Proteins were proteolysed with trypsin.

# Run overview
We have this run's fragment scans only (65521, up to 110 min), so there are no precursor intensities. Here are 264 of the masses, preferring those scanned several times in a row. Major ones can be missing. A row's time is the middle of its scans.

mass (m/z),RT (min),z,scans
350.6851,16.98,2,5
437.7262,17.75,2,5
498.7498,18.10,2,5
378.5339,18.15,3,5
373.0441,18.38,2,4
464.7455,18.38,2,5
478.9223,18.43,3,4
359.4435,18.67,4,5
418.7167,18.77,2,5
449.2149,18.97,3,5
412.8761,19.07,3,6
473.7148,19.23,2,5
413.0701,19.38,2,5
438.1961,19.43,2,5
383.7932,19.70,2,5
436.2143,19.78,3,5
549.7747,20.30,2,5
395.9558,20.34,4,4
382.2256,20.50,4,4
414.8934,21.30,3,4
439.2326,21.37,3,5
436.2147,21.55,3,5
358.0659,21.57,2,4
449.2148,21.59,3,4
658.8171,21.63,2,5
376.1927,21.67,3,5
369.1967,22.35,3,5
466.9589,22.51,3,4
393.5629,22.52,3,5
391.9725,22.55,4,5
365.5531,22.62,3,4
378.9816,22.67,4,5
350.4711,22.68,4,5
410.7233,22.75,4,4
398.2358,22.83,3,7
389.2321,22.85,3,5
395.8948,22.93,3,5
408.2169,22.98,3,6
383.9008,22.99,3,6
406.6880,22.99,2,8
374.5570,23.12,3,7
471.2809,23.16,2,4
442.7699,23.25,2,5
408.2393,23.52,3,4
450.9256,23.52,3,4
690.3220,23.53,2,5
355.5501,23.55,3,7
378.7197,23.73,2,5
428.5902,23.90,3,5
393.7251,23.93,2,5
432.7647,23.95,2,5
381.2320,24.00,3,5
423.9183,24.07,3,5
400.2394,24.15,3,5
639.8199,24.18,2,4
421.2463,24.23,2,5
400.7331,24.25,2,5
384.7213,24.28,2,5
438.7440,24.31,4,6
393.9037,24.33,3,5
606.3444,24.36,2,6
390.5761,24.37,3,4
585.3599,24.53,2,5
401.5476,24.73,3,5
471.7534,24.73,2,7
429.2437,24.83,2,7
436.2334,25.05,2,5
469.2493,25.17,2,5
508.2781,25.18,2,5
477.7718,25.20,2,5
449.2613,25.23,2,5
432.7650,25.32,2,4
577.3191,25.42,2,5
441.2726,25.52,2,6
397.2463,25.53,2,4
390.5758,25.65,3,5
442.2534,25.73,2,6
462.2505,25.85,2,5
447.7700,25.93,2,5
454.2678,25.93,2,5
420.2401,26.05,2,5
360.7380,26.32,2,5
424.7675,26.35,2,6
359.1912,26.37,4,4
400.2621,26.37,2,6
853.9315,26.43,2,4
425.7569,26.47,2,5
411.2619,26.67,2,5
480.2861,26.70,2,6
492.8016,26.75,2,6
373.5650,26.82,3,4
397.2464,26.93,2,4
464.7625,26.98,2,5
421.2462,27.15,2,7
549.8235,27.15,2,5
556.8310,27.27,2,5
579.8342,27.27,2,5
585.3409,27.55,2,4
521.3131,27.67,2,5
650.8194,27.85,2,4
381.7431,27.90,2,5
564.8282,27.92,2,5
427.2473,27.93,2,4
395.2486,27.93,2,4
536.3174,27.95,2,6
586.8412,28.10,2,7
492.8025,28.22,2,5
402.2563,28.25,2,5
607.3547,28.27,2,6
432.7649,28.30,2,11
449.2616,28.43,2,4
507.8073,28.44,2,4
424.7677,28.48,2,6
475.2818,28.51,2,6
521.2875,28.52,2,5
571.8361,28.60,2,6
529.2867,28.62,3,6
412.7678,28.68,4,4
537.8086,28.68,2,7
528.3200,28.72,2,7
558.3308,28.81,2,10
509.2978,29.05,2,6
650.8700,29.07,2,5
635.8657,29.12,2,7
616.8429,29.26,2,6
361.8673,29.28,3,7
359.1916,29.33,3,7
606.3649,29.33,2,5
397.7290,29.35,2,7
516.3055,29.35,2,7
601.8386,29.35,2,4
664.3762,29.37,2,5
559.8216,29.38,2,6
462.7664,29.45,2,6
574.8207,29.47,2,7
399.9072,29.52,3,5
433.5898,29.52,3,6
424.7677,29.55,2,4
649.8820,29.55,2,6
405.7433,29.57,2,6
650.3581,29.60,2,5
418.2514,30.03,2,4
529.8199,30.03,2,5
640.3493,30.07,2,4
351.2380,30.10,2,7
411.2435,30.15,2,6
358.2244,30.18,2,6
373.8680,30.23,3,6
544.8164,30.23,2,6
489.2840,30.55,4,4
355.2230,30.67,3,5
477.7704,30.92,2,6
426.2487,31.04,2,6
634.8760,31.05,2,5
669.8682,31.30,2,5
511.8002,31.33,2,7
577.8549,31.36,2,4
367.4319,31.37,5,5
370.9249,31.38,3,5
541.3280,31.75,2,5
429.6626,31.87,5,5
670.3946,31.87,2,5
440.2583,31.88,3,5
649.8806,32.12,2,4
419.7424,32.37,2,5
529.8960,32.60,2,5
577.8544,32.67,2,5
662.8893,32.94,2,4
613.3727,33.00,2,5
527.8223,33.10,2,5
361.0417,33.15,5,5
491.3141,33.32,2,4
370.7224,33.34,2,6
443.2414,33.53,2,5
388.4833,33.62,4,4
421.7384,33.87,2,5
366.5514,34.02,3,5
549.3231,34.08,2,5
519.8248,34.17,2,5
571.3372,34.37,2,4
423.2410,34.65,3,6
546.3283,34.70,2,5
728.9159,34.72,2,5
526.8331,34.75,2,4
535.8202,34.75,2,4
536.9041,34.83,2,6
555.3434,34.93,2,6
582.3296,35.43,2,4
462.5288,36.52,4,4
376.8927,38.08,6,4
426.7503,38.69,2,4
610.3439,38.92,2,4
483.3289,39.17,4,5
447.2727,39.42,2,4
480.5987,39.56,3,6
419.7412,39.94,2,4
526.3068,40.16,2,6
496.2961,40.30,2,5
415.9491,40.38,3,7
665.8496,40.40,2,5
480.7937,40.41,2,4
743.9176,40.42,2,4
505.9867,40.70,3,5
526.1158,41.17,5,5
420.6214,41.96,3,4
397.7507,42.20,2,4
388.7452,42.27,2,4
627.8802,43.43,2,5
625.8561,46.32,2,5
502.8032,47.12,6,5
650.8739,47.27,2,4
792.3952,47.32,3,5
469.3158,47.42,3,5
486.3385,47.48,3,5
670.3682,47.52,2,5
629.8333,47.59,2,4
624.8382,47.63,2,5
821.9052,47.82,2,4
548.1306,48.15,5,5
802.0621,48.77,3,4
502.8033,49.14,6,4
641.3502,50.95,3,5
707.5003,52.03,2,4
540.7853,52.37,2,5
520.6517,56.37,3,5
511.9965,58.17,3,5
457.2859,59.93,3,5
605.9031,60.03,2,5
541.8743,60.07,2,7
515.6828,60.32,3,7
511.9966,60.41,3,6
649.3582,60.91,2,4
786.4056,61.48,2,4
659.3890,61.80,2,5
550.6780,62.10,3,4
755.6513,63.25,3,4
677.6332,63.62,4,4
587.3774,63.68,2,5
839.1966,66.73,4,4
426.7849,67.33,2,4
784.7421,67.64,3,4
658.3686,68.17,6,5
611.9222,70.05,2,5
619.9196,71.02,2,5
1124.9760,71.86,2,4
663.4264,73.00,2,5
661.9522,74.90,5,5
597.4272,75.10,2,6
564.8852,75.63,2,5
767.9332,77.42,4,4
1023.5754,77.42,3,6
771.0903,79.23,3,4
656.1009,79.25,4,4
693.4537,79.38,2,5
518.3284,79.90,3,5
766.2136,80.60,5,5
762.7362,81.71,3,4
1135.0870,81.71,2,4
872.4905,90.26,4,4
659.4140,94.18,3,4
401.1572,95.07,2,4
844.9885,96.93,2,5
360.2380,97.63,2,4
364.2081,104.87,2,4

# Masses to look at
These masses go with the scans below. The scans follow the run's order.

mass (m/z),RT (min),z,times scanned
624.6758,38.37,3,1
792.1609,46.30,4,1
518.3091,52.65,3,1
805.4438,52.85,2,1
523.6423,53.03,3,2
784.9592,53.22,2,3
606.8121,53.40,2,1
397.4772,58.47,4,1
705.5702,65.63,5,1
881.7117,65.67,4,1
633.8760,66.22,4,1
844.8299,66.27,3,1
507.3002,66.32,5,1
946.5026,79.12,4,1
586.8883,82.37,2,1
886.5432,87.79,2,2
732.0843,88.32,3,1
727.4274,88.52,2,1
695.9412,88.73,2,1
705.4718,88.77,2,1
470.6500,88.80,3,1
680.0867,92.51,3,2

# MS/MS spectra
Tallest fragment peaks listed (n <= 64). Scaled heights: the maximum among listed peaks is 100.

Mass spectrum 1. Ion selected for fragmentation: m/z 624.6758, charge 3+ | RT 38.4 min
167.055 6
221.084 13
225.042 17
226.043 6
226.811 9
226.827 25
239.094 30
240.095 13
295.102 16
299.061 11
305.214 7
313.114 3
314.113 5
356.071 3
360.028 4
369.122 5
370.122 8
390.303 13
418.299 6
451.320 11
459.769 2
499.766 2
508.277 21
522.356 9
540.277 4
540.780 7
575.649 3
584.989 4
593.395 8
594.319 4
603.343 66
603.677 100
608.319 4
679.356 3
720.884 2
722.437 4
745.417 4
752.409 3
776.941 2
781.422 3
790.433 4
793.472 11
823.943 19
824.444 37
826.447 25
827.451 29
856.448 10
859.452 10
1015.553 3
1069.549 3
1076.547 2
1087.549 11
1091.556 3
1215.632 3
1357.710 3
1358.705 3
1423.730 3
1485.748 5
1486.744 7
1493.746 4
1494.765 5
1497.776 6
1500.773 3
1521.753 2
First choice: (tmtpro)-IM(ox)RGEGDAEAAK(tmtpro) (90%)
Matched peaks:
167.055 6 ?
221.084 13 ?
225.042 17 ?
226.043 6 ?
226.811 9 ?
226.827 25 ?
239.094 30 ?
240.095 13 ?
295.102 16 ?
299.061 11 ?
305.214 7 tag ion
313.114 3 ?
314.113 5 ?
356.071 3 ?
360.028 4 ?
369.122 5 ?
370.122 8 ?
390.303 13 a1
418.299 6 b1
451.320 11 y1
459.769 2 ?
499.766 2 ?
508.277 21 ?
522.356 9 y2
540.277 4 b7(2+)
540.780 7 ?
575.649 3 ?
584.989 4 ?
593.395 8 y3
594.319 4 ?
603.343 66 precursor-CH4SO(3+)
603.677 100 precursor-CH4SO(3+) 13C
608.319 4 ?
679.356 3 ?
720.884 2 ?
722.437 4 y4
745.417 4 ?
752.409 3 ?
776.941 2 ?
781.422 3 ?
790.433 4 ?
793.472 11 y5
823.943 19 ?
824.444 37 ?
826.447 25 ?
827.451 29 ?
856.448 10 ?
859.452 10 ?
1015.553 3 b7-CH4SO
1069.549 3 ?
1076.547 2 y8-H2O
1087.549 11 ?
1091.556 3 ?
1215.632 3 b9-CH4SO
1357.710 3 b11-CH4SO
1358.705 3 b11-CH4SO 13C
1423.730 3 ?
1485.748 5 ?
1486.744 7 ?
1493.746 4 ?
1494.765 5 ?
1497.776 6 ?
1500.773 3 ?
1521.753 2 ?

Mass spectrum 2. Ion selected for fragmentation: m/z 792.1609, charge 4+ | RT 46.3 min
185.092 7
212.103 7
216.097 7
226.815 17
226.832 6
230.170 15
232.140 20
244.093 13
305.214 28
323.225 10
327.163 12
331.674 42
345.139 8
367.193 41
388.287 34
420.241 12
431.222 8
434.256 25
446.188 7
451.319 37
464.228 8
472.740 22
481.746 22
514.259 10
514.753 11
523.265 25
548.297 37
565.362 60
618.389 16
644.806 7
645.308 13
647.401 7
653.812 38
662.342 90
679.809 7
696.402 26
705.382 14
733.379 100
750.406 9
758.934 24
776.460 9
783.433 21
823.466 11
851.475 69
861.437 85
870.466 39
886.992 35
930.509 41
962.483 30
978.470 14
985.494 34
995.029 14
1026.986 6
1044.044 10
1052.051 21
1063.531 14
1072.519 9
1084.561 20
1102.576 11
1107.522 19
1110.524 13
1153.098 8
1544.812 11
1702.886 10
First choice: (tmtpro)-ENNAQTTNESAGQK(tmtpro)VDSSMNK(tmtpro) (99%)
Matched peaks:
185.092 7 ?
212.103 7 ?
216.097 7 internal TN
226.815 17 ?
226.832 6 ?
230.170 15 ?
232.140 20 ?
244.093 13 internal NE
305.214 28 tag ion
323.225 10 ?
327.163 12 ?
331.674 42 ?
345.139 8 internal TNE
367.193 41 ?
388.287 34 ?
420.241 12 ?
431.222 8 ?
434.256 25 b1
446.188 7 internal TTNE
451.319 37 y1
464.228 8 ?
472.740 22 ?
481.746 22 ?
514.259 10 ?
514.753 11 ?
523.265 25 ?
548.297 37 b2
565.362 60 y2
618.389 16 internal GQK(tmtpro)
644.806 7 ?
645.308 13 ?
647.401 7 internal K(tmtpro)VD
653.812 38 ?
662.342 90 b3
679.809 7 ?
696.402 26 y3
705.382 14 a4
733.379 100 b4
750.406 9 ?
758.934 24 y8(2+)
776.460 9 ?
783.433 21 y4
823.466 11 ?
851.475 69 y10(2+)
861.437 85 b5
870.466 39 y5
886.992 35 y11(2+)
930.509 41 y12(2+)
962.483 30 b6
978.470 14 ?
985.494 34 y6
995.029 14 y13(2+)
1026.986 6 ?
1044.044 10 ?
1052.051 21 y14(2+)
1063.531 14 b7
1072.519 9 ?
1084.561 20 y7
1102.576 11 y15(2+)
1107.522 19 ?
1110.524 13 ?
1153.098 8 y16(2+)
1544.812 11 ?
1702.886 10 ?

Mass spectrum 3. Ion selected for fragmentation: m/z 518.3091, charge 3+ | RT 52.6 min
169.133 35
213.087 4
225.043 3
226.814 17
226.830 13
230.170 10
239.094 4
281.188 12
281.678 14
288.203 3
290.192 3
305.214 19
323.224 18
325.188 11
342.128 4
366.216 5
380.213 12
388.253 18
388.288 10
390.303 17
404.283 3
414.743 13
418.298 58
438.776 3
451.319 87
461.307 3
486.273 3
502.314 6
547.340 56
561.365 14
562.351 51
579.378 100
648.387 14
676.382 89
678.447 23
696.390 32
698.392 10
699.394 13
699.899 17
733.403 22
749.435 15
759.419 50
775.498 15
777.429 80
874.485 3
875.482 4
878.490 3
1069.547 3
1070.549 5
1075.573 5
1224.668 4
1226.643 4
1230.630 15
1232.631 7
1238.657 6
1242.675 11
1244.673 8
First choice: (tmtpro)-IEETPVQK(tmtpro) selected as M+1 (90%)
Matched peaks:
169.133 35 ?
213.087 4 ?
225.043 3 ?
226.814 17 ?
226.830 13 ?
230.170 10 ?
239.094 4 ?
281.188 12 ?
281.678 14 y2-NH3(2+)
288.203 3 ?
290.192 3 y2(2+)
305.214 19 tag ion
323.224 18 ?
325.188 11 internal PVQ
342.128 4 ?
366.216 5 ?
380.213 12 ?
388.253 18 y4(2+)
388.288 10 ?
390.303 17 a1
404.283 3 ?
414.743 13 ?
418.298 58 b1
438.776 3 y5(2+)
451.319 87 y1
461.307 3 ?
486.273 3 ?
502.314 6 ?
547.340 56 b2
561.365 14 y2-H2O
562.351 51 y2-NH3
579.378 100 y2
648.387 14 a3
676.382 89 b3
678.447 23 y3
696.390 32 ?
698.392 10 ?
699.394 13 ?
699.899 17 ?
733.403 22 ?
749.435 15 a4
759.419 50 b4-H2O
775.498 15 y4
777.429 80 b4
874.485 3 b5
875.482 4 b5 13C
878.490 3 ?
1069.547 3 ?
1070.549 5 ?
1075.573 5 ?
1224.668 4 ?
1226.643 4 ?
1230.630 15 ?
1232.631 7 ?
1238.657 6 ?
1242.675 11 ?
1244.673 8 ?

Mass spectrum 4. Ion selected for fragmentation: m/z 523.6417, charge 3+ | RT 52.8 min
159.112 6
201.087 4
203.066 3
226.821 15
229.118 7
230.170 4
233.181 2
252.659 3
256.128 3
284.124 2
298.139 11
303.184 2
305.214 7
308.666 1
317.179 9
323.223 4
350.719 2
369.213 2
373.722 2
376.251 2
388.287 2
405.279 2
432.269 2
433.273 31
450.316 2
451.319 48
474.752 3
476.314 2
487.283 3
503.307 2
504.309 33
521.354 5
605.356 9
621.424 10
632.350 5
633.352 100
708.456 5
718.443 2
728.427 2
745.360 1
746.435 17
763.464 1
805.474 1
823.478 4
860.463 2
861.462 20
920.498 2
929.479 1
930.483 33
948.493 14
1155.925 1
First choice: (tmtpro)-QAELDSVAK(tmtpro) (99%)
Matched peaks:
159.112 6 ?
201.087 4 internal AE
203.066 3 internal DS
226.821 15 ?
229.118 7 internal LD
230.170 4 ?
233.181 2 ?
252.659 3 ?
256.128 3 ?
284.124 2 ?
298.139 11 ?
303.184 2 ?
305.214 7 tag ion
308.666 1 ?
317.179 9 ?
323.223 4 ?
350.719 2 ?
369.213 2 ?
373.722 2 ?
376.251 2 ?
388.287 2 ?
405.279 2 a1
432.269 2 ?
433.273 31 b1
450.316 2 ?
451.319 48 y1
474.752 3 ?
476.314 2 a2
487.283 3 b2-NH3
503.307 2 ?
504.309 33 b2
521.354 5 ?
605.356 9 a3
621.424 10 y3
632.350 5 ?
633.352 100 b3
708.456 5 y4
718.443 2 a4
728.427 2 b4-H2O
745.360 1 ?
746.435 17 b4
763.464 1 ?
805.474 1 y5-H2O
823.478 4 y5
860.463 2 ?
861.462 20 b5
920.498 2 a6
929.479 1 ?
930.483 33 b6-H2O
948.493 14 b6
1155.925 1 ?

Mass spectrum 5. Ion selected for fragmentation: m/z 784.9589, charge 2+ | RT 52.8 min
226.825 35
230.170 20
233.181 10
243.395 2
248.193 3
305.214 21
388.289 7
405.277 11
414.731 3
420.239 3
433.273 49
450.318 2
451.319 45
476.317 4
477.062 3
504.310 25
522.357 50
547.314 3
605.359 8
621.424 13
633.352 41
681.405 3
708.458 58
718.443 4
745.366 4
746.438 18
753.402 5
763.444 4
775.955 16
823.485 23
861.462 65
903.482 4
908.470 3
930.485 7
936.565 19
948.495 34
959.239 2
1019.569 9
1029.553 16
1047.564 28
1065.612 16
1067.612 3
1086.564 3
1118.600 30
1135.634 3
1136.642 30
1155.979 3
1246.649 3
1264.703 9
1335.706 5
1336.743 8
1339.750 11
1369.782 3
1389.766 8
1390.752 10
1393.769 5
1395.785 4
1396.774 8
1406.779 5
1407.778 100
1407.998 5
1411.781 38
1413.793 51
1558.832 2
The same neutral mass as scan 4, in a different charge state and at about the same time. Shared peaks include scan 4's b3, b4, b5, b6, y1, y3, y4 and y5.
First choice: (tmtpro)-QAELDSVAK(tmtpro) (99%)
Matched peaks:
226.825 35 ?
230.170 20 ?
233.181 10 ?
243.395 2 ?
248.193 3 ?
305.214 21 tag ion
388.289 7 ?
405.277 11 a1
414.731 3 ?
420.239 3 ?
433.273 49 b1
450.318 2 ?
451.319 45 y1
476.317 4 a2
477.062 3 ?
504.310 25 b2
522.357 50 y2
547.314 3 ?
605.359 8 a3
621.424 13 y3
633.352 41 b3
681.405 3 ?
708.458 58 y4
718.443 4 a4
745.366 4 ?
746.438 18 b4
753.402 5 ?
763.444 4 ?
775.955 16 precursor-H2O(2+)
823.485 23 y5
861.462 65 b5
903.482 4 ?
908.470 3 ?
930.485 7 b6-H2O
936.565 19 y6
948.495 34 b6
959.239 2 ?
1019.569 9 a7
1029.553 16 b7-H2O
1047.564 28 b7
1065.612 16 y7
1067.612 3 ?
1086.564 3 ?
1118.600 30 b8
1135.634 3 ?
1136.642 30 y8
1155.979 3 ?
1246.649 3 ?
1264.703 9 ?
1335.706 5 ?
1336.743 8 ?
1339.750 11 ?
1369.782 3 ?
1389.766 8 ?
1390.752 10 ?
1393.769 5 ?
1395.785 4 ?
1396.774 8 ?
1406.779 5 ?
1407.778 100 ?
1407.998 5 ?
1411.781 38 ?
1413.793 51 ?
1558.832 2 ?

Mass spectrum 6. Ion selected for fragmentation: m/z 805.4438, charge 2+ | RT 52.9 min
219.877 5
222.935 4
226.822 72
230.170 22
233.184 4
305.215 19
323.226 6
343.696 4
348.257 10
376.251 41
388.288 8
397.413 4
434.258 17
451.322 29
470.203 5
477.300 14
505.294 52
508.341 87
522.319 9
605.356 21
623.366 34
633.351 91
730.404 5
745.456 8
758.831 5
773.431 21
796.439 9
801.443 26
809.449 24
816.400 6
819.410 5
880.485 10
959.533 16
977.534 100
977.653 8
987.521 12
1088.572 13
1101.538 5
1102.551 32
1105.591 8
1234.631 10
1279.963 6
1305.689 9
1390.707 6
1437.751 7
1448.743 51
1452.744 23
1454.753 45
First choice: (tmtpro)-AEQPAWDGK(tmtpro) (99%)
Matched peaks:
219.877 5 ?
222.935 4 ?
226.822 72 ?
230.170 22 ?
233.184 4 ?
305.215 19 tag ion
323.226 6 ?
343.696 4 ?
348.257 10 a1
376.251 41 b1
388.288 8 ?
397.413 4 ?
434.258 17 ?
451.322 29 y1
470.203 5 internal PAWD
477.300 14 a2
505.294 52 b2
508.341 87 y2
522.319 9 ?
605.356 21 a3
623.366 34 y3
633.351 91 b3
730.404 5 b4
745.456 8 ?
758.831 5 ?
773.431 21 ?
796.439 9 precursor-H2O(2+)
801.443 26 b5
809.449 24 y4
816.400 6 ?
819.410 5 ?
880.485 10 y5
959.533 16 y6-H2O
977.534 100 y6
977.653 8 ?
987.521 12 b6
1088.572 13 y7-NH3
1101.538 5 ?
1102.551 32 b7
1105.591 8 y7
1234.631 10 y8
1279.963 6 ?
1305.689 9 ?
1390.707 6 ?
1437.751 7 ?
1448.743 51 ?
1452.744 23 ?
1454.753 45 ?

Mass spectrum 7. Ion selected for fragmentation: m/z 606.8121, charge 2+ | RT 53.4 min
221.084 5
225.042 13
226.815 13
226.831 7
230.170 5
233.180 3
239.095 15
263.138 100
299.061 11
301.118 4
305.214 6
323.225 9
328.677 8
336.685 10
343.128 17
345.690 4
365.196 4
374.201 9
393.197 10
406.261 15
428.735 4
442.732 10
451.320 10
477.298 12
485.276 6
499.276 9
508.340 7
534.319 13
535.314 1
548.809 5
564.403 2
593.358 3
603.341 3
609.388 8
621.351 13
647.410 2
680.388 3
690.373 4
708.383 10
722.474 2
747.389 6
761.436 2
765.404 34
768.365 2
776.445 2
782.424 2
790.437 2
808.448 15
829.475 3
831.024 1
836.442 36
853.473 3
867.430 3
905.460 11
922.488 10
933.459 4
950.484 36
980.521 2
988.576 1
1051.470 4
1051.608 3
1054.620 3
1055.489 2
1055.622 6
First choice: (tmtpro)-TAGSSGANPF (99%)
Matched peaks:
221.084 5 ?
225.042 13 ?
226.815 13 ?
226.831 7 ?
230.170 5 ?
233.180 3 ?
239.095 15 ?
263.138 100 y2
299.061 11 ?
301.118 4 ?
305.214 6 tag ion
323.225 9 ?
328.677 8 ?
336.685 10 ?
343.128 17 ?
345.690 4 ?
365.196 4 ?
374.201 9 ?
393.197 10 ?
406.261 15 b1
428.735 4 ?
442.732 10 ?
451.320 10 ?
477.298 12 b2
485.276 6 ?
499.276 9 ?
508.340 7 ?
534.319 13 b3
535.314 1 ?
548.809 5 ?
564.403 2 ?
593.358 3 a4
603.341 3 b4-H2O
609.388 8 ?
621.351 13 b4
647.410 2 ?
680.388 3 a5
690.373 4 b5-H2O
708.383 10 b5
722.474 2 ?
747.389 6 b6-H2O
761.436 2 ?
765.404 34 b6
768.365 2 ?
776.445 2 ?
782.424 2 ?
790.437 2 ?
808.448 15 a7
829.475 3 ?
831.024 1 ?
836.442 36 b7
853.473 3 ?
867.430 3 ?
905.460 11 ?
922.488 10 a8
933.459 4 b8-NH3
950.484 36 b8
980.521 2 ?
988.576 1 ?
1051.470 4 ?
1051.608 3 ?
1054.620 3 ?
1055.489 2 ?
1055.622 6 ?

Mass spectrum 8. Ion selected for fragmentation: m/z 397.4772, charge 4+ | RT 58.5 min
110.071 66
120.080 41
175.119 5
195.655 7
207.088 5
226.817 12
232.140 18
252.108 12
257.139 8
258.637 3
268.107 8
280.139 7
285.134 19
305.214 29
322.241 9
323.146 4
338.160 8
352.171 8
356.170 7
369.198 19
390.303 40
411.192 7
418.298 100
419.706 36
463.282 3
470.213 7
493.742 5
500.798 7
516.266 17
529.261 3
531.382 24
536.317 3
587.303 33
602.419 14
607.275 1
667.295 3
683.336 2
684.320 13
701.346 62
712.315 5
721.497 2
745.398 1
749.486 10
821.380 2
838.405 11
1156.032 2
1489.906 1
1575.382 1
First choice: (tmtpro)-IIAFHNAFHGR (99%)
Matched peaks:
110.071 66 H immonium
120.080 41 F immonium
175.119 5 y1
195.655 7 ?
207.088 5 ?
226.817 12 ?
232.140 18 y2
252.108 12 internal HN
257.139 8 internal FH-CO
258.637 3 y4(2+)
268.107 8 ?
280.139 7 y7(3+)
285.134 19 internal FH
305.214 29 tag ion
322.241 9 ?
323.146 4 internal HNA
338.160 8 ?
352.171 8 y3-NH3
356.170 7 internal AFH
369.198 19 y3
390.303 40 a1
411.192 7 y7-NH3(2+)
418.298 100 b1
419.706 36 y7(2+)
463.282 3 ?
470.213 7 internal AFHN
493.742 5 ?
500.798 7 b6(2+)
516.266 17 y4
529.261 3 ?
531.382 24 b2
536.317 3 b7(2+)
587.303 33 y5
602.419 14 b3
607.275 1 ?
667.295 3 ?
683.336 2 ?
684.320 13 y6-NH3
701.346 62 y6
712.315 5 ?
721.497 2 ?
745.398 1 ?
749.486 10 b4
821.380 2 y7-NH3
838.405 11 y7
1156.032 2 ?
1489.906 1 ?
1575.382 1 ?

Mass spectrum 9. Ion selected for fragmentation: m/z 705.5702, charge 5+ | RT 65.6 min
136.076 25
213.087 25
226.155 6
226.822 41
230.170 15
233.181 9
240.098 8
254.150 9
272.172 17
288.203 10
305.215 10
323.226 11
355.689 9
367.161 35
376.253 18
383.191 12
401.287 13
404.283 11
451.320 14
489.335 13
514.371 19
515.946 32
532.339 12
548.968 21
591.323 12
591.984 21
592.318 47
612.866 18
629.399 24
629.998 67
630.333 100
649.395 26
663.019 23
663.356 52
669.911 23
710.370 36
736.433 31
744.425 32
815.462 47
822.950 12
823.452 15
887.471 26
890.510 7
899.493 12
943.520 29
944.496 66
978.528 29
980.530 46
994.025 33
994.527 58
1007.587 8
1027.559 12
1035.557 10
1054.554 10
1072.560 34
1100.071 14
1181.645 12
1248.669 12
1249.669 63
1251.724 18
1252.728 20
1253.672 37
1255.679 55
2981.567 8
First choice: (tmtpro)-ALTYHGPHHVQVENVPDPGVEQADDIILR (99%)
Matched peaks:
136.076 25 Y immonium
213.087 25 internal PD
226.155 6 ?
226.822 41 ?
230.170 15 ?
233.181 9 ?
240.098 8 ?
254.150 9 internal PGV
272.172 17 ?
288.203 10 y2
305.215 10 tag ion
323.226 11 ?
355.689 9 ?
367.161 35 internal PDPG
376.253 18 b1
383.191 12 internal PGVE
401.287 13 y3
404.283 11 ?
451.320 14 ?
489.335 13 b2
514.371 19 y4
515.946 32 b11(3+)
532.339 12 ?
548.968 21 b12(3+)
591.323 12 b8(2+)
591.984 21 b13(3+)
592.318 47 ?
612.866 18 ?
629.399 24 y5
629.998 67 b14(3+)
630.333 100 b14(3+) 13C
649.395 26 ?
663.019 23 b15(3+)
663.356 52 y12(2+)
669.911 23 ?
710.370 36 ?
736.433 31 ?
744.425 32 y6
815.462 47 y7
822.950 12 b12(2+)
823.452 15 b12(2+) 13C
887.471 26 b13(2+)
890.510 7 b5
899.493 12 ?
943.520 29 y8
944.496 66 b14(2+)
978.528 29 ?
980.530 46 ?
994.025 33 b15(2+)
994.527 58 b15(2+) 13C
1007.587 8 ?
1027.559 12 ?
1035.557 10 ?
1054.554 10 y9-H2O
1072.560 34 y9
1100.071 14 b17(2+)
1181.645 12 b8
1248.669 12 ?
1249.669 63 ?
1251.724 18 ?
1252.728 20 ?
1253.672 37 ?
1255.679 55 ?
2981.567 8 ?

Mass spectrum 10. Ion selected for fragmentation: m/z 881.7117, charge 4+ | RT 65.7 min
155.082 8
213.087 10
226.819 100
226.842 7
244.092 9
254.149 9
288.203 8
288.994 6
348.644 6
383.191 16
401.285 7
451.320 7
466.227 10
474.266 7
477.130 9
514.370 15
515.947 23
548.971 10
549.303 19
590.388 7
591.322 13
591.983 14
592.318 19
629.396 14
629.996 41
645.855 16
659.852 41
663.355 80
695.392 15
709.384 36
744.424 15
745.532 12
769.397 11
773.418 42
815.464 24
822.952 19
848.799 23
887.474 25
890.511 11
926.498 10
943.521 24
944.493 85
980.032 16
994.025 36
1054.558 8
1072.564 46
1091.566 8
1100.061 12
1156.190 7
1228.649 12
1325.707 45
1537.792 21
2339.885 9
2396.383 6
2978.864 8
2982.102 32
The same neutral mass as scan 9, in a different charge state and at about the same time. Shared peaks include scan 9's y3, y4, y5, y6, y7, y8, y9 and y12(2+).
First choice: (tmtpro)-ALTYHGPHHVQVENVPDPGVEQADDIILR (99%)
Matched peaks:
155.082 8 internal GP
213.087 10 internal PD
226.819 100 ?
226.842 7 ?
244.092 9 internal EN
254.149 9 internal PGV
288.203 8 y2
288.994 6 ?
348.644 6 ?
383.191 16 internal PGVE
401.285 7 y3
451.320 7 ?
466.227 10 internal PDPGV
474.266 7 b6(2+)
477.130 9 ?
514.370 15 y4
515.947 23 b11(3+)
548.971 10 b12(3+)
549.303 19 b12(3+) 13C
590.388 7 b3
591.322 13 b8(2+)
591.983 14 b13(3+)
592.318 19 b13(3+) 13C
629.396 14 y5
629.996 41 b14(3+)
645.855 16 ?
659.852 41 b9(2+)
663.355 80 y12(2+)
695.392 15 ?
709.384 36 b10(2+)
744.424 15 y6
745.532 12 ?
769.397 11 y14(2+)
773.418 42 b11(2+)
815.464 24 y7
822.952 19 b12(2+)
848.799 23 ?
887.474 25 b13(2+)
890.511 11 b5
926.498 10 y8-NH3
943.521 24 y8
944.493 85 b14(2+)
980.032 16 ?
994.025 36 b15(2+)
1054.558 8 y9-H2O
1072.564 46 y9
1091.566 8 b17-NH3(2+)
1100.061 12 b17(2+)
1156.190 7 ?
1228.649 12 y11
1325.707 45 y12
1537.792 21 y14
2339.885 9 ?
2396.383 6 ?
2978.864 8 ?
2982.102 32 ?

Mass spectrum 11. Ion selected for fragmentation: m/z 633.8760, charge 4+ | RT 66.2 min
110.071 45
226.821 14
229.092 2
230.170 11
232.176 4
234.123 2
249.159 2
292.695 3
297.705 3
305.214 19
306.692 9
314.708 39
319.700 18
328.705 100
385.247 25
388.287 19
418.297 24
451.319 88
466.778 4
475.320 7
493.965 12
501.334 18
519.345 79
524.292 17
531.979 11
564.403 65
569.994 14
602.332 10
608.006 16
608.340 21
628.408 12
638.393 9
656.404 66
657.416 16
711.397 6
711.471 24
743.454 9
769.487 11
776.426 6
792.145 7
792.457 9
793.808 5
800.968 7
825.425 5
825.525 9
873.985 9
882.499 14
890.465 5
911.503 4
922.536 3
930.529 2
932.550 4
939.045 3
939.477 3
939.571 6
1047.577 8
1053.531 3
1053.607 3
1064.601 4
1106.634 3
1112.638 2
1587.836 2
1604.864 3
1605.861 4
First choice: (tmtpro)-LTHIYDK(tmtpro)NNNFLK(tmtpro) (99%)
Matched peaks:
110.071 45 H immonium
226.821 14 ?
229.092 2 internal NN
230.170 11 ?
232.176 4 ?
234.123 2 ?
249.159 2 ?
292.695 3 ?
297.705 3 ?
305.214 19 tag ion
306.692 9 ?
314.708 39 ?
319.700 18 b3-H2O(2+)
328.705 100 b3(2+)
385.247 25 b4(2+)
388.287 19 ?
418.297 24 b1
451.319 88 y1
466.778 4 b5(2+)
475.320 7 ?
493.965 12 b7(3+)
501.334 18 b2-H2O
519.345 79 b2
524.292 17 b6(2+)
531.979 11 b8(3+)
564.403 65 y2
569.994 14 b9(3+)
602.332 10 ?
608.006 16 b10(3+)
608.340 21 b10(3+) 13C
628.408 12 a3
638.393 9 b3-H2O
656.404 66 b3
657.416 16 ?
711.397 6 internal YDK(tmtpro)
711.471 24 y3
743.454 9 y7(2+)
769.487 11 b4
776.426 6 internal DK(tmtpro)NN
792.145 7 ?
792.457 9 y8-NH3(2+)
793.808 5 ?
800.968 7 y8(2+)
825.425 5 ?
825.525 9 ?
873.985 9 y9-NH3(2+)
882.499 14 y9(2+)
890.465 5 ?
911.503 4 b10(2+)
922.536 3 y5-NH3
930.529 2 y10-NH3(2+)
932.550 4 b5
939.045 3 y10(2+)
939.477 3 ?
939.571 6 ?
1047.577 8 b6
1053.531 3 ?
1053.607 3 y6
1064.601 4 ?
1106.634 3 ?
1112.638 2 ?
1587.836 2 ?
1604.864 3 ?
1605.861 4 ?

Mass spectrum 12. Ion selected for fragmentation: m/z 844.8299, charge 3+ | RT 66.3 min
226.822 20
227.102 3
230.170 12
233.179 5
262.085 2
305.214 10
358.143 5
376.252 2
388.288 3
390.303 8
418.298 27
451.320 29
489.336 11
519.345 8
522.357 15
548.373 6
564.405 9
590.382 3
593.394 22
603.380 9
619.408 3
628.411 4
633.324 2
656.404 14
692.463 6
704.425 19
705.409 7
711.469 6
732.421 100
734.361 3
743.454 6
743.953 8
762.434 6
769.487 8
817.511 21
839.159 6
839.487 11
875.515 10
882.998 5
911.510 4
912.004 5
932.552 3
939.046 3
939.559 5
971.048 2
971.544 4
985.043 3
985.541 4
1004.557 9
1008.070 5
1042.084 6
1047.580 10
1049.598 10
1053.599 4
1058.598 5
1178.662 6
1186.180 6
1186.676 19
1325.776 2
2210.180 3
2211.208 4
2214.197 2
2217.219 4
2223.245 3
Same neutral mass as scan 11, at another charge and at about the same time. The peaks in common include that scan's b6, b10(2+), y1, y2, y3, y6, y7(2+) and y10(2+).
First choice: (tmtpro)-LTHIYDK(tmtpro)NNNFLK(tmtpro) (99%)
Matched peaks:
226.822 20 ?
227.102 3 ?
230.170 12 ?
233.179 5 ?
262.085 2 ?
305.214 10 tag ion
358.143 5 ?
376.252 2 ?
388.288 3 ?
390.303 8 a1
418.298 27 b1
451.320 29 y1
489.336 11 ?
519.345 8 b2
522.357 15 ?
548.373 6 ?
564.405 9 y2
590.382 3 ?
593.394 22 ?
603.380 9 ?
619.408 3 ?
628.411 4 a3
633.324 2 ?
656.404 14 b3
692.463 6 ?
704.425 19 ?
705.409 7 ?
711.469 6 y3
732.421 100 ?
734.361 3 ?
743.454 6 y7(2+)
743.953 8 y7(2+) 13C
762.434 6 ?
769.487 8 b4
817.511 21 ?
839.159 6 precursor-NH3(3+)
839.487 11 precursor-NH3(3+) 13C
875.515 10 ?
882.998 5 ?
911.510 4 b10(2+)
912.004 5 b10(2+) 13C
932.552 3 b5
939.046 3 y10(2+)
939.559 5 y5
971.048 2 ?
971.544 4 ?
985.043 3 b11(2+)
985.541 4 b11(2+) 13C
1004.557 9 ?
1008.070 5 ?
1042.084 6 ?
1047.580 10 b6
1049.598 10 ?
1053.599 4 y6
1058.598 5 ?
1178.662 6 ?
1186.180 6 ?
1186.676 19 ?
1325.776 2 ?
2210.180 3 ?
2211.208 4 ?
2214.197 2 ?
2217.219 4 ?
2223.245 3 ?

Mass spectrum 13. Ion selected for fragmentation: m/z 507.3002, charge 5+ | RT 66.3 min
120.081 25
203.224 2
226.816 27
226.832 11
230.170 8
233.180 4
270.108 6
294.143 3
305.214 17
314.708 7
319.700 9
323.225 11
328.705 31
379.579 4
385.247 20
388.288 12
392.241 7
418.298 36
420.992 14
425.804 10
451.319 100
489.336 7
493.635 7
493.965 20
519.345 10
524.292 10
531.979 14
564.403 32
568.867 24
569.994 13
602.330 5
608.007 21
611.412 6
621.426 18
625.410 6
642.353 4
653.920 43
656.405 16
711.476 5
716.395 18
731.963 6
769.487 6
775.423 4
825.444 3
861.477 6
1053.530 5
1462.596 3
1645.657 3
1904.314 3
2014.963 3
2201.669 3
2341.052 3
Same neutral mass as scan 12, in a different charge state and at about the same time. The peaks in common include that scan's b1, b2, b3, b4, y1, y2 and y3.
First choice: (tmtpro)-LTHIYDK(tmtpro)NNNFLK(tmtpro) (99%)
Matched peaks:
120.081 25 F immonium
203.224 2 ?
226.816 27 ?
226.832 11 ?
230.170 8 ?
233.180 4 ?
270.108 6 ?
294.143 3 ?
305.214 17 tag ion
314.708 7 ?
319.700 9 b3-H2O(2+)
323.225 11 ?
328.705 31 b3(2+)
379.579 4 ?
385.247 20 b4(2+)
388.288 12 ?
392.241 7 ?
418.298 36 b1
420.992 14 ?
425.804 10 ?
451.319 100 y1
489.336 7 ?
493.635 7 ?
493.965 20 b7(3+)
519.345 10 b2
524.292 10 b6(2+)
531.979 14 b8(3+)
564.403 32 y2
568.867 24 ?
569.994 13 b9(3+)
602.330 5 ?
608.007 21 b10(3+)
611.412 6 ?
621.426 18 ?
625.410 6 ?
642.353 4 ?
653.920 43 ?
656.405 16 b3
711.476 5 y3
716.395 18 ?
731.963 6 ?
769.487 6 b4
775.423 4 ?
825.444 3 internal YDK(tmtpro)N
861.477 6 ?
1053.530 5 ?
1462.596 3 ?
1645.657 3 ?
1904.314 3 ?
2014.963 3 ?
2201.669 3 ?
2341.052 3 ?

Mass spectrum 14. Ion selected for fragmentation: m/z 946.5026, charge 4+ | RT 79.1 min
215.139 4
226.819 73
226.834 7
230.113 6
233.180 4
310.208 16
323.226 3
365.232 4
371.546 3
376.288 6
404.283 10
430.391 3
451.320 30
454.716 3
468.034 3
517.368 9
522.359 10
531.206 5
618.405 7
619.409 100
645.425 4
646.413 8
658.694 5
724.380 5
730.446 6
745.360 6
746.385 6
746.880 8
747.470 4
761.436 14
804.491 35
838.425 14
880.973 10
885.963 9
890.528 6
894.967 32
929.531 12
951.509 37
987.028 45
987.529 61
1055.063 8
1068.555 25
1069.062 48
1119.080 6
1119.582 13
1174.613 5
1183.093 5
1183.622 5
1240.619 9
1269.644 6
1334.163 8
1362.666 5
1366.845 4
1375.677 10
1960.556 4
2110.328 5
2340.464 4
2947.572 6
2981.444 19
First choice: (tmtpro)-VLEN(deam)AEGDRTTPSIIAYTQDGETLVGQPAK(tmtpro) (99%)
Matched peaks:
215.139 4 internal TL
226.819 73 ?
226.834 7 ?
230.113 6 internal TQ
233.180 4 ?
310.208 16 y3(2+)
323.226 3 ?
365.232 4 ?
371.546 3 ?
376.288 6 a1
404.283 10 b1
430.391 3 ?
451.320 30 y1
454.716 3 ?
468.034 3 ?
517.368 9 b2
522.359 10 y2
531.206 5 ?
618.405 7 a3
619.409 100 y3
645.425 4 ?
646.413 8 b3
658.694 5 ?
724.380 5 ?
730.446 6 y4-NH3
745.360 6 ?
746.385 6 b11(2+)
746.880 8 b11(2+) 13C
747.470 4 y4
761.436 14 b4
804.491 35 y5
838.425 14 b13(2+)
880.973 10 ?
885.963 9 b14-H2O(2+)
890.528 6 ?
894.967 32 b14(2+)
929.531 12 ?
951.509 37 b15(2+)
987.028 45 b16(2+)
987.529 61 b16(2+) 13C
1055.063 8 ?
1068.555 25 b17(2+)
1069.062 48 b17(2+) 13C
1119.080 6 b18(2+)
1119.582 13 b18(2+) 13C
1174.613 5 b19-NH3(2+)
1183.093 5 b19(2+)
1183.622 5 ?
1240.619 9 b20(2+)
1269.644 6 ?
1334.163 8 ?
1362.666 5 ?
1366.845 4 ?
1375.677 10 b23-NH3(2+)
1960.556 4 ?
2110.328 5 ?
2340.464 4 ?
2947.572 6 ?
2981.444 19 ?

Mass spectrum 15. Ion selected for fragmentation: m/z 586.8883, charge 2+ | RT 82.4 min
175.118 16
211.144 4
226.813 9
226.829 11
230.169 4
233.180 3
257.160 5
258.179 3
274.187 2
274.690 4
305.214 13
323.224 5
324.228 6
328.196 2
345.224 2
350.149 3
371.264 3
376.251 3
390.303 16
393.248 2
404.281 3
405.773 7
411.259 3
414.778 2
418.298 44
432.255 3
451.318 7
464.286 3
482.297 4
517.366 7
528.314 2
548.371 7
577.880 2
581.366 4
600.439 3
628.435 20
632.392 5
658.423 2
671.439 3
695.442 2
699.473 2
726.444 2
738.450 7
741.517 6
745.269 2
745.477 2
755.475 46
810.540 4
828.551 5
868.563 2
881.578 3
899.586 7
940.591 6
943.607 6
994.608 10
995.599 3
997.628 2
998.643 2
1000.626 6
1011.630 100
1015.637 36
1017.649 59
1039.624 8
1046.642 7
First choice: (tmtpro)-LPLLSAVR (99%)
Matched peaks:
175.118 16 y1
211.144 4 ?
226.813 9 ?
226.829 11 ?
230.169 4 ?
233.180 3 ?
257.160 5 y2-NH3
258.179 3 ?
274.187 2 y2
274.690 4 ?
305.214 13 tag ion
323.224 5 ?
324.228 6 internal PLL
328.196 2 y3-NH3
345.224 2 y3
350.149 3 ?
371.264 3 ?
376.251 3 ?
390.303 16 a1
393.248 2 ?
404.281 3 ?
405.773 7 ?
411.259 3 internal PLLS
414.778 2 ?
418.298 44 b1
432.255 3 y4
451.318 7 ?
464.286 3 ?
482.297 4 internal PLLSA
517.366 7 ?
528.314 2 y5-NH3
548.371 7 ?
577.880 2 precursor-H2O(2+)
581.366 4 internal PLLSAV
600.439 3 a3
628.435 20 b3
632.392 5 ?
658.423 2 y6
671.439 3 ?
695.442 2 ?
699.473 2 ?
726.444 2 ?
738.450 7 y7-NH3
741.517 6 b4
745.269 2 ?
745.477 2 ?
755.475 46 y7
810.540 4 b5-H2O
828.551 5 b5
868.563 2 ?
881.578 3 b6-H2O
899.586 7 b6
940.591 6 ?
943.607 6 ?
994.608 10 ?
995.599 3 ?
997.628 2 ?
998.643 2 ?
1000.626 6 ?
1011.630 100 ?
1015.637 36 ?
1017.649 59 ?
1039.624 8 ?
1046.642 7 ?

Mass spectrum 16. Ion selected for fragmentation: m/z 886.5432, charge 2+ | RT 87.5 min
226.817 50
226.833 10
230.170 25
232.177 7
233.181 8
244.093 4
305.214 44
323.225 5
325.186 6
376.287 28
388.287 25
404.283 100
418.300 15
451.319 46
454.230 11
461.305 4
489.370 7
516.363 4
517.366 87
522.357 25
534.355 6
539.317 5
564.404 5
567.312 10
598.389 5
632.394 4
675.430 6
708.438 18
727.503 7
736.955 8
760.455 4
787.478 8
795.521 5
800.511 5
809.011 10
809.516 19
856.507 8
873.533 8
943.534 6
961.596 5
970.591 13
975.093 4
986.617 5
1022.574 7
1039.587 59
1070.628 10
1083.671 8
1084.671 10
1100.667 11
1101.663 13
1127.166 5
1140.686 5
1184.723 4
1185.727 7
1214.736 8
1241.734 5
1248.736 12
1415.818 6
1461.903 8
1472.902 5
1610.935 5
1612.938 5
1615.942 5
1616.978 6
First choice: (tmtpro)-LVDAGLLTSFK(tmtpro) (99%)
Matched peaks:
226.817 50 ?
226.833 10 ?
230.170 25 ?
232.177 7 ?
233.181 8 ?
244.093 4 internal DAG
305.214 44 tag ion
323.225 5 ?
325.186 6 ?
376.287 28 ?
388.287 25 ?
404.283 100 ?
418.300 15 b1
451.319 46 y1
454.230 11 ?
461.305 4 ?
489.370 7 a2
516.363 4 ?
517.366 87 b2
522.357 25 ?
534.355 6 ?
539.317 5 ?
564.404 5 ?
567.312 10 ?
598.389 5 y2
632.394 4 b3
675.430 6 ?
708.438 18 ?
727.503 7 ?
736.955 8 ?
760.455 4 b5
787.478 8 ?
795.521 5 ?
800.511 5 ?
809.011 10 ?
809.516 19 ?
856.507 8 ?
873.533 8 b6
943.534 6 ?
961.596 5 ?
970.591 13 ?
975.093 4 ?
986.617 5 b7
1022.574 7 ?
1039.587 59 ?
1070.628 10 ?
1083.671 8 ?
1084.671 10 ?
1100.667 11 ?
1101.663 13 ?
1127.166 5 ?
1140.686 5 y8
1184.723 4 ?
1185.727 7 ?
1214.736 8 ?
1241.734 5 ?
1248.736 12 ?
1415.818 6 ?
1461.903 8 ?
1472.902 5 ?
1610.935 5 ?
1612.938 5 ?
1615.942 5 ?
1616.978 6 ?
Likely interfering peptide: (tmtpro)-VLPLNEITK(tmtpro)PSFWAK(tmtpro), charge 3, m/z 885.87; its peaks: 522.357 [y2] | 708.438 [y3] | 727.503 [b4] | 970.591 [b6] | 1039.587 [y6] | 1083.671 [b7] | 1184.723 [b8]

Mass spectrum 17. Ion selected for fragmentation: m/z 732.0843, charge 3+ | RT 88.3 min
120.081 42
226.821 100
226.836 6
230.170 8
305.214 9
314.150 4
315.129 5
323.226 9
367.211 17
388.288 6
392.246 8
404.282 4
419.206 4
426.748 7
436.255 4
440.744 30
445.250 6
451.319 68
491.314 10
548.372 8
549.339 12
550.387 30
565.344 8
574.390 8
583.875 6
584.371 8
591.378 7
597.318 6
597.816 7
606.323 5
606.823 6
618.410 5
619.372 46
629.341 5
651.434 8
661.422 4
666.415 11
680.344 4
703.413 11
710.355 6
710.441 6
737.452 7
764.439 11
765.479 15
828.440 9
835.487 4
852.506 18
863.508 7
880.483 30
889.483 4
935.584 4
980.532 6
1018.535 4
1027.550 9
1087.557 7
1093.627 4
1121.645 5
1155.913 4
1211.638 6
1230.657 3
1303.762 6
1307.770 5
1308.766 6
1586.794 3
First choice: (tmtpro)-SVQNFFTTLSNTVK(tmtpro) (99%)
Matched peaks:
120.081 42 F immonium
226.821 100 ?
226.836 6 ?
230.170 8 ?
305.214 9 tag ion
314.150 4 ?
315.129 5 ?
323.226 9 ?
367.211 17 ?
388.288 6 ?
392.246 8 b1
404.282 4 ?
419.206 4 ?
426.748 7 ?
436.255 4 ?
440.744 30 ?
445.250 6 ?
451.319 68 y1
491.314 10 b2
548.372 8 ?
549.339 12 ?
550.387 30 y2
565.344 8 ?
574.390 8 ?
583.875 6 ?
584.371 8 ?
591.378 7 a3
597.318 6 ?
597.816 7 ?
606.323 5 ?
606.823 6 ?
618.410 5 ?
619.372 46 b3
629.341 5 ?
651.434 8 y3
661.422 4 ?
666.415 11 ?
680.344 4 ?
703.413 11 ?
710.355 6 ?
710.441 6 ?
737.452 7 ?
764.439 11 ?
765.479 15 y4
828.440 9 ?
835.487 4 y5-NH3
852.506 18 y5
863.508 7 ?
880.483 30 b5
889.483 4 ?
935.584 4 ?
980.532 6 ?
1018.535 4 ?
1027.550 9 b6
1087.557 7 ?
1093.627 4 ?
1121.645 5 ?
1155.913 4 ?
1211.638 6 b8-H2O
1230.657 3 ?
1303.762 6 ?
1307.770 5 ?
1308.766 6 ?
1586.794 3 ?

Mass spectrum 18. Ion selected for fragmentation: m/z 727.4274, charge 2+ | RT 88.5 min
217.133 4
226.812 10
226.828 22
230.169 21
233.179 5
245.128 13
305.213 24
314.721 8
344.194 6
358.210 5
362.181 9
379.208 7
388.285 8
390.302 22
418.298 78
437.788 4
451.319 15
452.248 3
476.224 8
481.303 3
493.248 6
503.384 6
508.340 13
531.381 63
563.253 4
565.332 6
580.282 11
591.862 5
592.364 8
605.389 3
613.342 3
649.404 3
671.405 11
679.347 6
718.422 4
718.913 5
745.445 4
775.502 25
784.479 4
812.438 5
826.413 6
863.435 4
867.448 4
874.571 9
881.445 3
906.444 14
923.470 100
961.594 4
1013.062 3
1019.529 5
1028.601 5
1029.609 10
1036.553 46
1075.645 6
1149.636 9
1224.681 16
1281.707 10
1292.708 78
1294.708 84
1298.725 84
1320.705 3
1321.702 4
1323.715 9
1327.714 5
First choice: (tmtpro)-LLPFVSNFGR (99%)
Matched peaks:
217.133 4 internal PF-CO
226.812 10 ?
226.828 22 ?
230.169 21 ?
233.179 5 ?
245.128 13 internal PF
305.213 24 tag ion
314.721 8 ?
344.194 6 internal PFV
358.210 5 internal LPF
362.181 9 y3-NH3
379.208 7 y3
388.285 8 ?
390.302 22 a1
418.298 78 b1
437.788 4 ?
451.319 15 ?
452.248 3 ?
476.224 8 y4-NH3
481.303 3 ?
493.248 6 y4
503.384 6 a2
508.340 13 ?
531.381 63 b2
563.253 4 y5-NH3
565.332 6 ?
580.282 11 y5
591.862 5 ?
592.364 8 ?
605.389 3 ?
613.342 3 ?
649.404 3 ?
671.405 11 ?
679.347 6 y6
718.422 4 precursor-H2O(2+)
718.913 5 precursor-NH3(2+)
745.445 4 ?
775.502 25 b4
784.479 4 ?
812.438 5 ?
826.413 6 y7
863.435 4 ?
867.448 4 ?
874.571 9 b5
881.445 3 ?
906.444 14 y8-NH3
923.470 100 y8
961.594 4 b6
1013.062 3 ?
1019.529 5 y9-NH3
1028.601 5 ?
1029.609 10 ?
1036.553 46 y9
1075.645 6 b7
1149.636 9 ?
1224.681 16 ?
1281.707 10 ?
1292.708 78 ?
1294.708 84 ?
1298.725 84 ?
1320.705 3 ?
1321.702 4 ?
1323.715 9 ?
1327.714 5 ?

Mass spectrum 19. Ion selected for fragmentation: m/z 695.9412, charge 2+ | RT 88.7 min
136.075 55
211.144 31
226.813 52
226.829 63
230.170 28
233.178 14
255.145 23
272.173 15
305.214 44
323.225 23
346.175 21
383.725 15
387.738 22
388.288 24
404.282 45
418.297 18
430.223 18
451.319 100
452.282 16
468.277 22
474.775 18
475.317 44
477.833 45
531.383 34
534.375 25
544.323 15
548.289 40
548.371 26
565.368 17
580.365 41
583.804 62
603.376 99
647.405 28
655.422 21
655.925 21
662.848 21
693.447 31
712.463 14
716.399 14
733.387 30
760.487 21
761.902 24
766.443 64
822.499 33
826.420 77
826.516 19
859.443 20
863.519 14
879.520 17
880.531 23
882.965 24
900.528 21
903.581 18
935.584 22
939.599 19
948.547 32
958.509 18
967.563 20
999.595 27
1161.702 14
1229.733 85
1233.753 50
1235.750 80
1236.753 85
First choice: (tmtpro)-FLGSLLIAPR (90%)
Matched peaks:
136.075 55 ?
211.144 31 ?
226.813 52 ?
226.829 63 ?
230.170 28 ?
233.178 14 ?
255.145 23 y2-NH3
272.173 15 y2
305.214 44 tag ion
323.225 23 ?
346.175 21 ?
383.725 15 ?
387.738 22 ?
388.288 24 ?
404.282 45 ?
418.297 18 ?
430.223 18 ?
451.319 100 ?
452.282 16 b1
468.277 22 ?
474.775 18 ?
475.317 44 ?
477.833 45 ?
531.383 34 ?
534.375 25 ?
544.323 15 ?
548.289 40 ?
548.371 26 ?
565.368 17 b2
580.365 41 ?
583.804 62 ?
603.376 99 ?
647.405 28 ?
655.422 21 ?
655.925 21 ?
662.848 21 ?
693.447 31 ?
712.463 14 ?
716.399 14 ?
733.387 30 ?
760.487 21 ?
761.902 24 ?
766.443 64 ?
822.499 33 b5
826.420 77 ?
826.516 19 y8
859.443 20 ?
863.519 14 ?
879.520 17 ?
880.531 23 ?
882.965 24 ?
900.528 21 ?
903.581 18 ?
935.584 22 b6
939.599 19 y9
948.547 32 ?
958.509 18 ?
967.563 20 ?
999.595 27 ?
1161.702 14 ?
1229.733 85 ?
1233.753 50 ?
1235.750 80 ?
1236.753 85 ?

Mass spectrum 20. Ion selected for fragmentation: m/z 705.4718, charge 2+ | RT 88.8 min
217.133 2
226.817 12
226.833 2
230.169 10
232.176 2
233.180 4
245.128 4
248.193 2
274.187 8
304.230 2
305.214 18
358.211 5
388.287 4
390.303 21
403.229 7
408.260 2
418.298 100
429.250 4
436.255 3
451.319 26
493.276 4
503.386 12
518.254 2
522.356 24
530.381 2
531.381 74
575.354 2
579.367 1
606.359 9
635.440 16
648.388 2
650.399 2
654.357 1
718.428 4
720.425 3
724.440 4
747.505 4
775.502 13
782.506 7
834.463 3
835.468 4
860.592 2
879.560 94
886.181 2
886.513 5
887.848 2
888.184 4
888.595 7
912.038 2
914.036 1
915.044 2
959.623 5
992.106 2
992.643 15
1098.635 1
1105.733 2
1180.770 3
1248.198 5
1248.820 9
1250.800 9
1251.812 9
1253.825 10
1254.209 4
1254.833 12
First choice: (tmtpro)-LIPFLAK(tmtpro) (99%)
Matched peaks:
217.133 2 internal PF-CO
226.817 12 ?
226.833 2 ?
230.169 10 ?
232.176 2 ?
233.180 4 ?
245.128 4 internal PF
248.193 2 ?
274.187 8 ?
304.230 2 ?
305.214 18 tag ion
358.211 5 internal IPF
388.287 4 ?
390.303 21 a1
403.229 7 ?
408.260 2 ?
418.298 100 b1
429.250 4 internal PFLA
436.255 3 ?
451.319 26 y1
493.276 4 ?
503.386 12 a2
518.254 2 ?
522.356 24 y2
530.381 2 ?
531.381 74 b2
575.354 2 ?
579.367 1 ?
606.359 9 ?
635.440 16 y3
648.388 2 ?
650.399 2 ?
654.357 1 ?
718.428 4 ?
720.425 3 ?
724.440 4 ?
747.505 4 a4
775.502 13 b4
782.506 7 y4
834.463 3 ?
835.468 4 ?
860.592 2 ?
879.560 94 y5
886.181 2 ?
886.513 5 ?
887.848 2 ?
888.184 4 ?
888.595 7 ?
912.038 2 ?
914.036 1 ?
915.044 2 ?
959.623 5 b6
992.106 2 ?
992.643 15 y6
1098.635 1 ?
1105.733 2 ?
1180.770 3 ?
1248.198 5 ?
1248.820 9 ?
1250.800 9 ?
1251.812 9 ?
1253.825 10 ?
1254.209 4 ?
1254.833 12 ?

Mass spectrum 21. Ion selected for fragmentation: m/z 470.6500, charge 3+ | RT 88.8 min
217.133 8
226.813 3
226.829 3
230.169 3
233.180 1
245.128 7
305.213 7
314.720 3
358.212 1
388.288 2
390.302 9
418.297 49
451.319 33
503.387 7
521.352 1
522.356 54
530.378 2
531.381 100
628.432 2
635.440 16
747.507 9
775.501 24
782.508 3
The same neutral mass as scan 20, in a different charge state and at about the same time. Shared peaks include scan 20's b1, b2, b4, y1, y2, y3 and y4.
First choice: (tmtpro)-LIPFLAK(tmtpro) (99%)
Matched peaks:
217.133 8 internal PF-CO
226.813 3 ?
226.829 3 ?
230.169 3 ?
233.180 1 ?
245.128 7 internal PF
305.213 7 tag ion
314.720 3 ?
358.212 1 internal IPF
388.288 2 ?
390.302 9 a1
418.297 49 b1
451.319 33 y1
503.387 7 a2
521.352 1 ?
522.356 54 y2
530.378 2 ?
531.381 100 b2
628.432 2 b3
635.440 16 y3
747.507 9 a4
775.501 24 b4
782.508 3 y4

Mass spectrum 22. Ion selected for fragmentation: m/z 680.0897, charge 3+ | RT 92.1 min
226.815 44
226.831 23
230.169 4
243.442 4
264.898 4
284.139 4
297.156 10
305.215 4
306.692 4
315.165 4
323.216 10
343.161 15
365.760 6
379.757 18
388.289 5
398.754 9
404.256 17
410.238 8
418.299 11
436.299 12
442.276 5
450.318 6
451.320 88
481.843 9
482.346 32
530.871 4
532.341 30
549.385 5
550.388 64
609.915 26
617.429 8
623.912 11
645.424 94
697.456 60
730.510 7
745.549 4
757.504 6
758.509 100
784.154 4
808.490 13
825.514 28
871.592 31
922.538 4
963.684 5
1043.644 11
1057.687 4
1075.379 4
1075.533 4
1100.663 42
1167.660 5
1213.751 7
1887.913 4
First choice: (tmtpro)-LNLIIGDGIQFVK(tmtpro) (99%)
Matched peaks:
226.815 44 ?
226.831 23 ?
230.169 4 ?
243.442 4 ?
264.898 4 ?
284.139 4 ?
297.156 10 ?
305.215 4 tag ion
306.692 4 ?
315.165 4 ?
323.216 10 ?
343.161 15 internal IGDG
365.760 6 ?
379.757 18 ?
388.289 5 ?
398.754 9 ?
404.256 17 ?
410.238 8 ?
418.299 11 b1
436.299 12 ?
442.276 5 ?
450.318 6 ?
451.320 88 y1
481.843 9 ?
482.346 32 ?
530.871 4 ?
532.341 30 b2
549.385 5 ?
550.388 64 y2
609.915 26 ?
617.429 8 a3
623.912 11 ?
645.424 94 b3
697.456 60 y3
730.510 7 a4
745.549 4 ?
757.504 6 ?
758.509 100 b4
784.154 4 ?
808.490 13 y4-NH3
825.514 28 y4
871.592 31 b5
922.538 4 ?
963.684 5 ?
1043.644 11 b7
1057.687 4 ?
1075.379 4 ?
1075.533 4 ?
1100.663 42 b8
1167.660 5 y8
1213.751 7 b9
1887.913 4 ?

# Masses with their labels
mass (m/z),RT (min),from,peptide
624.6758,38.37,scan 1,(tmtpro)-IM(ox)RGEGDAEAAK(tmtpro)
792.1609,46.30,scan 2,(tmtpro)-ENNAQTTNESAGQK(tmtpro)VDSSMNK(tmtpro)
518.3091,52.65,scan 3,(tmtpro)-IEETPVQK(tmtpro) selected as M+1
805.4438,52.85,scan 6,(tmtpro)-AEQPAWDGK(tmtpro)
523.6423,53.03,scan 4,(tmtpro)-QAELDSVAK(tmtpro)
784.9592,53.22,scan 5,(tmtpro)-QAELDSVAK(tmtpro)
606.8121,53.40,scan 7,(tmtpro)-TAGSSGANPF
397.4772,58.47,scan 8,(tmtpro)-IIAFHNAFHGR
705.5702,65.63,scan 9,(tmtpro)-ALTYHGPHHVQVENVPDPGVEQADDIILR
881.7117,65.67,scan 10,(tmtpro)-ALTYHGPHHVQVENVPDPGVEQADDIILR
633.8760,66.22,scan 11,(tmtpro)-LTHIYDK(tmtpro)NNNFLK(tmtpro)
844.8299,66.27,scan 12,(tmtpro)-LTHIYDK(tmtpro)NNNFLK(tmtpro)
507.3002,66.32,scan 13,(tmtpro)-LTHIYDK(tmtpro)NNNFLK(tmtpro)
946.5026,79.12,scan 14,(tmtpro)-VLEN(deam)AEGDRTTPSIIAYTQDGETLVGQPAK(tmtpro)
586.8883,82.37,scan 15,(tmtpro)-LPLLSAVR
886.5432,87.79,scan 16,(tmtpro)-LVDAGLLTSFK(tmtpro)
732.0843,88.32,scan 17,(tmtpro)-SVQNFFTTLSNTVK(tmtpro)
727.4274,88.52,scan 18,(tmtpro)-LLPFVSNFGR
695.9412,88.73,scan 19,(tmtpro)-FLGSLLIAPR
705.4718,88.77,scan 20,(tmtpro)-LIPFLAK(tmtpro)
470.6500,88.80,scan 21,(tmtpro)-LIPFLAK(tmtpro)
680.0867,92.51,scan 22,(tmtpro)-LNLIIGDGIQFVK(tmtpro)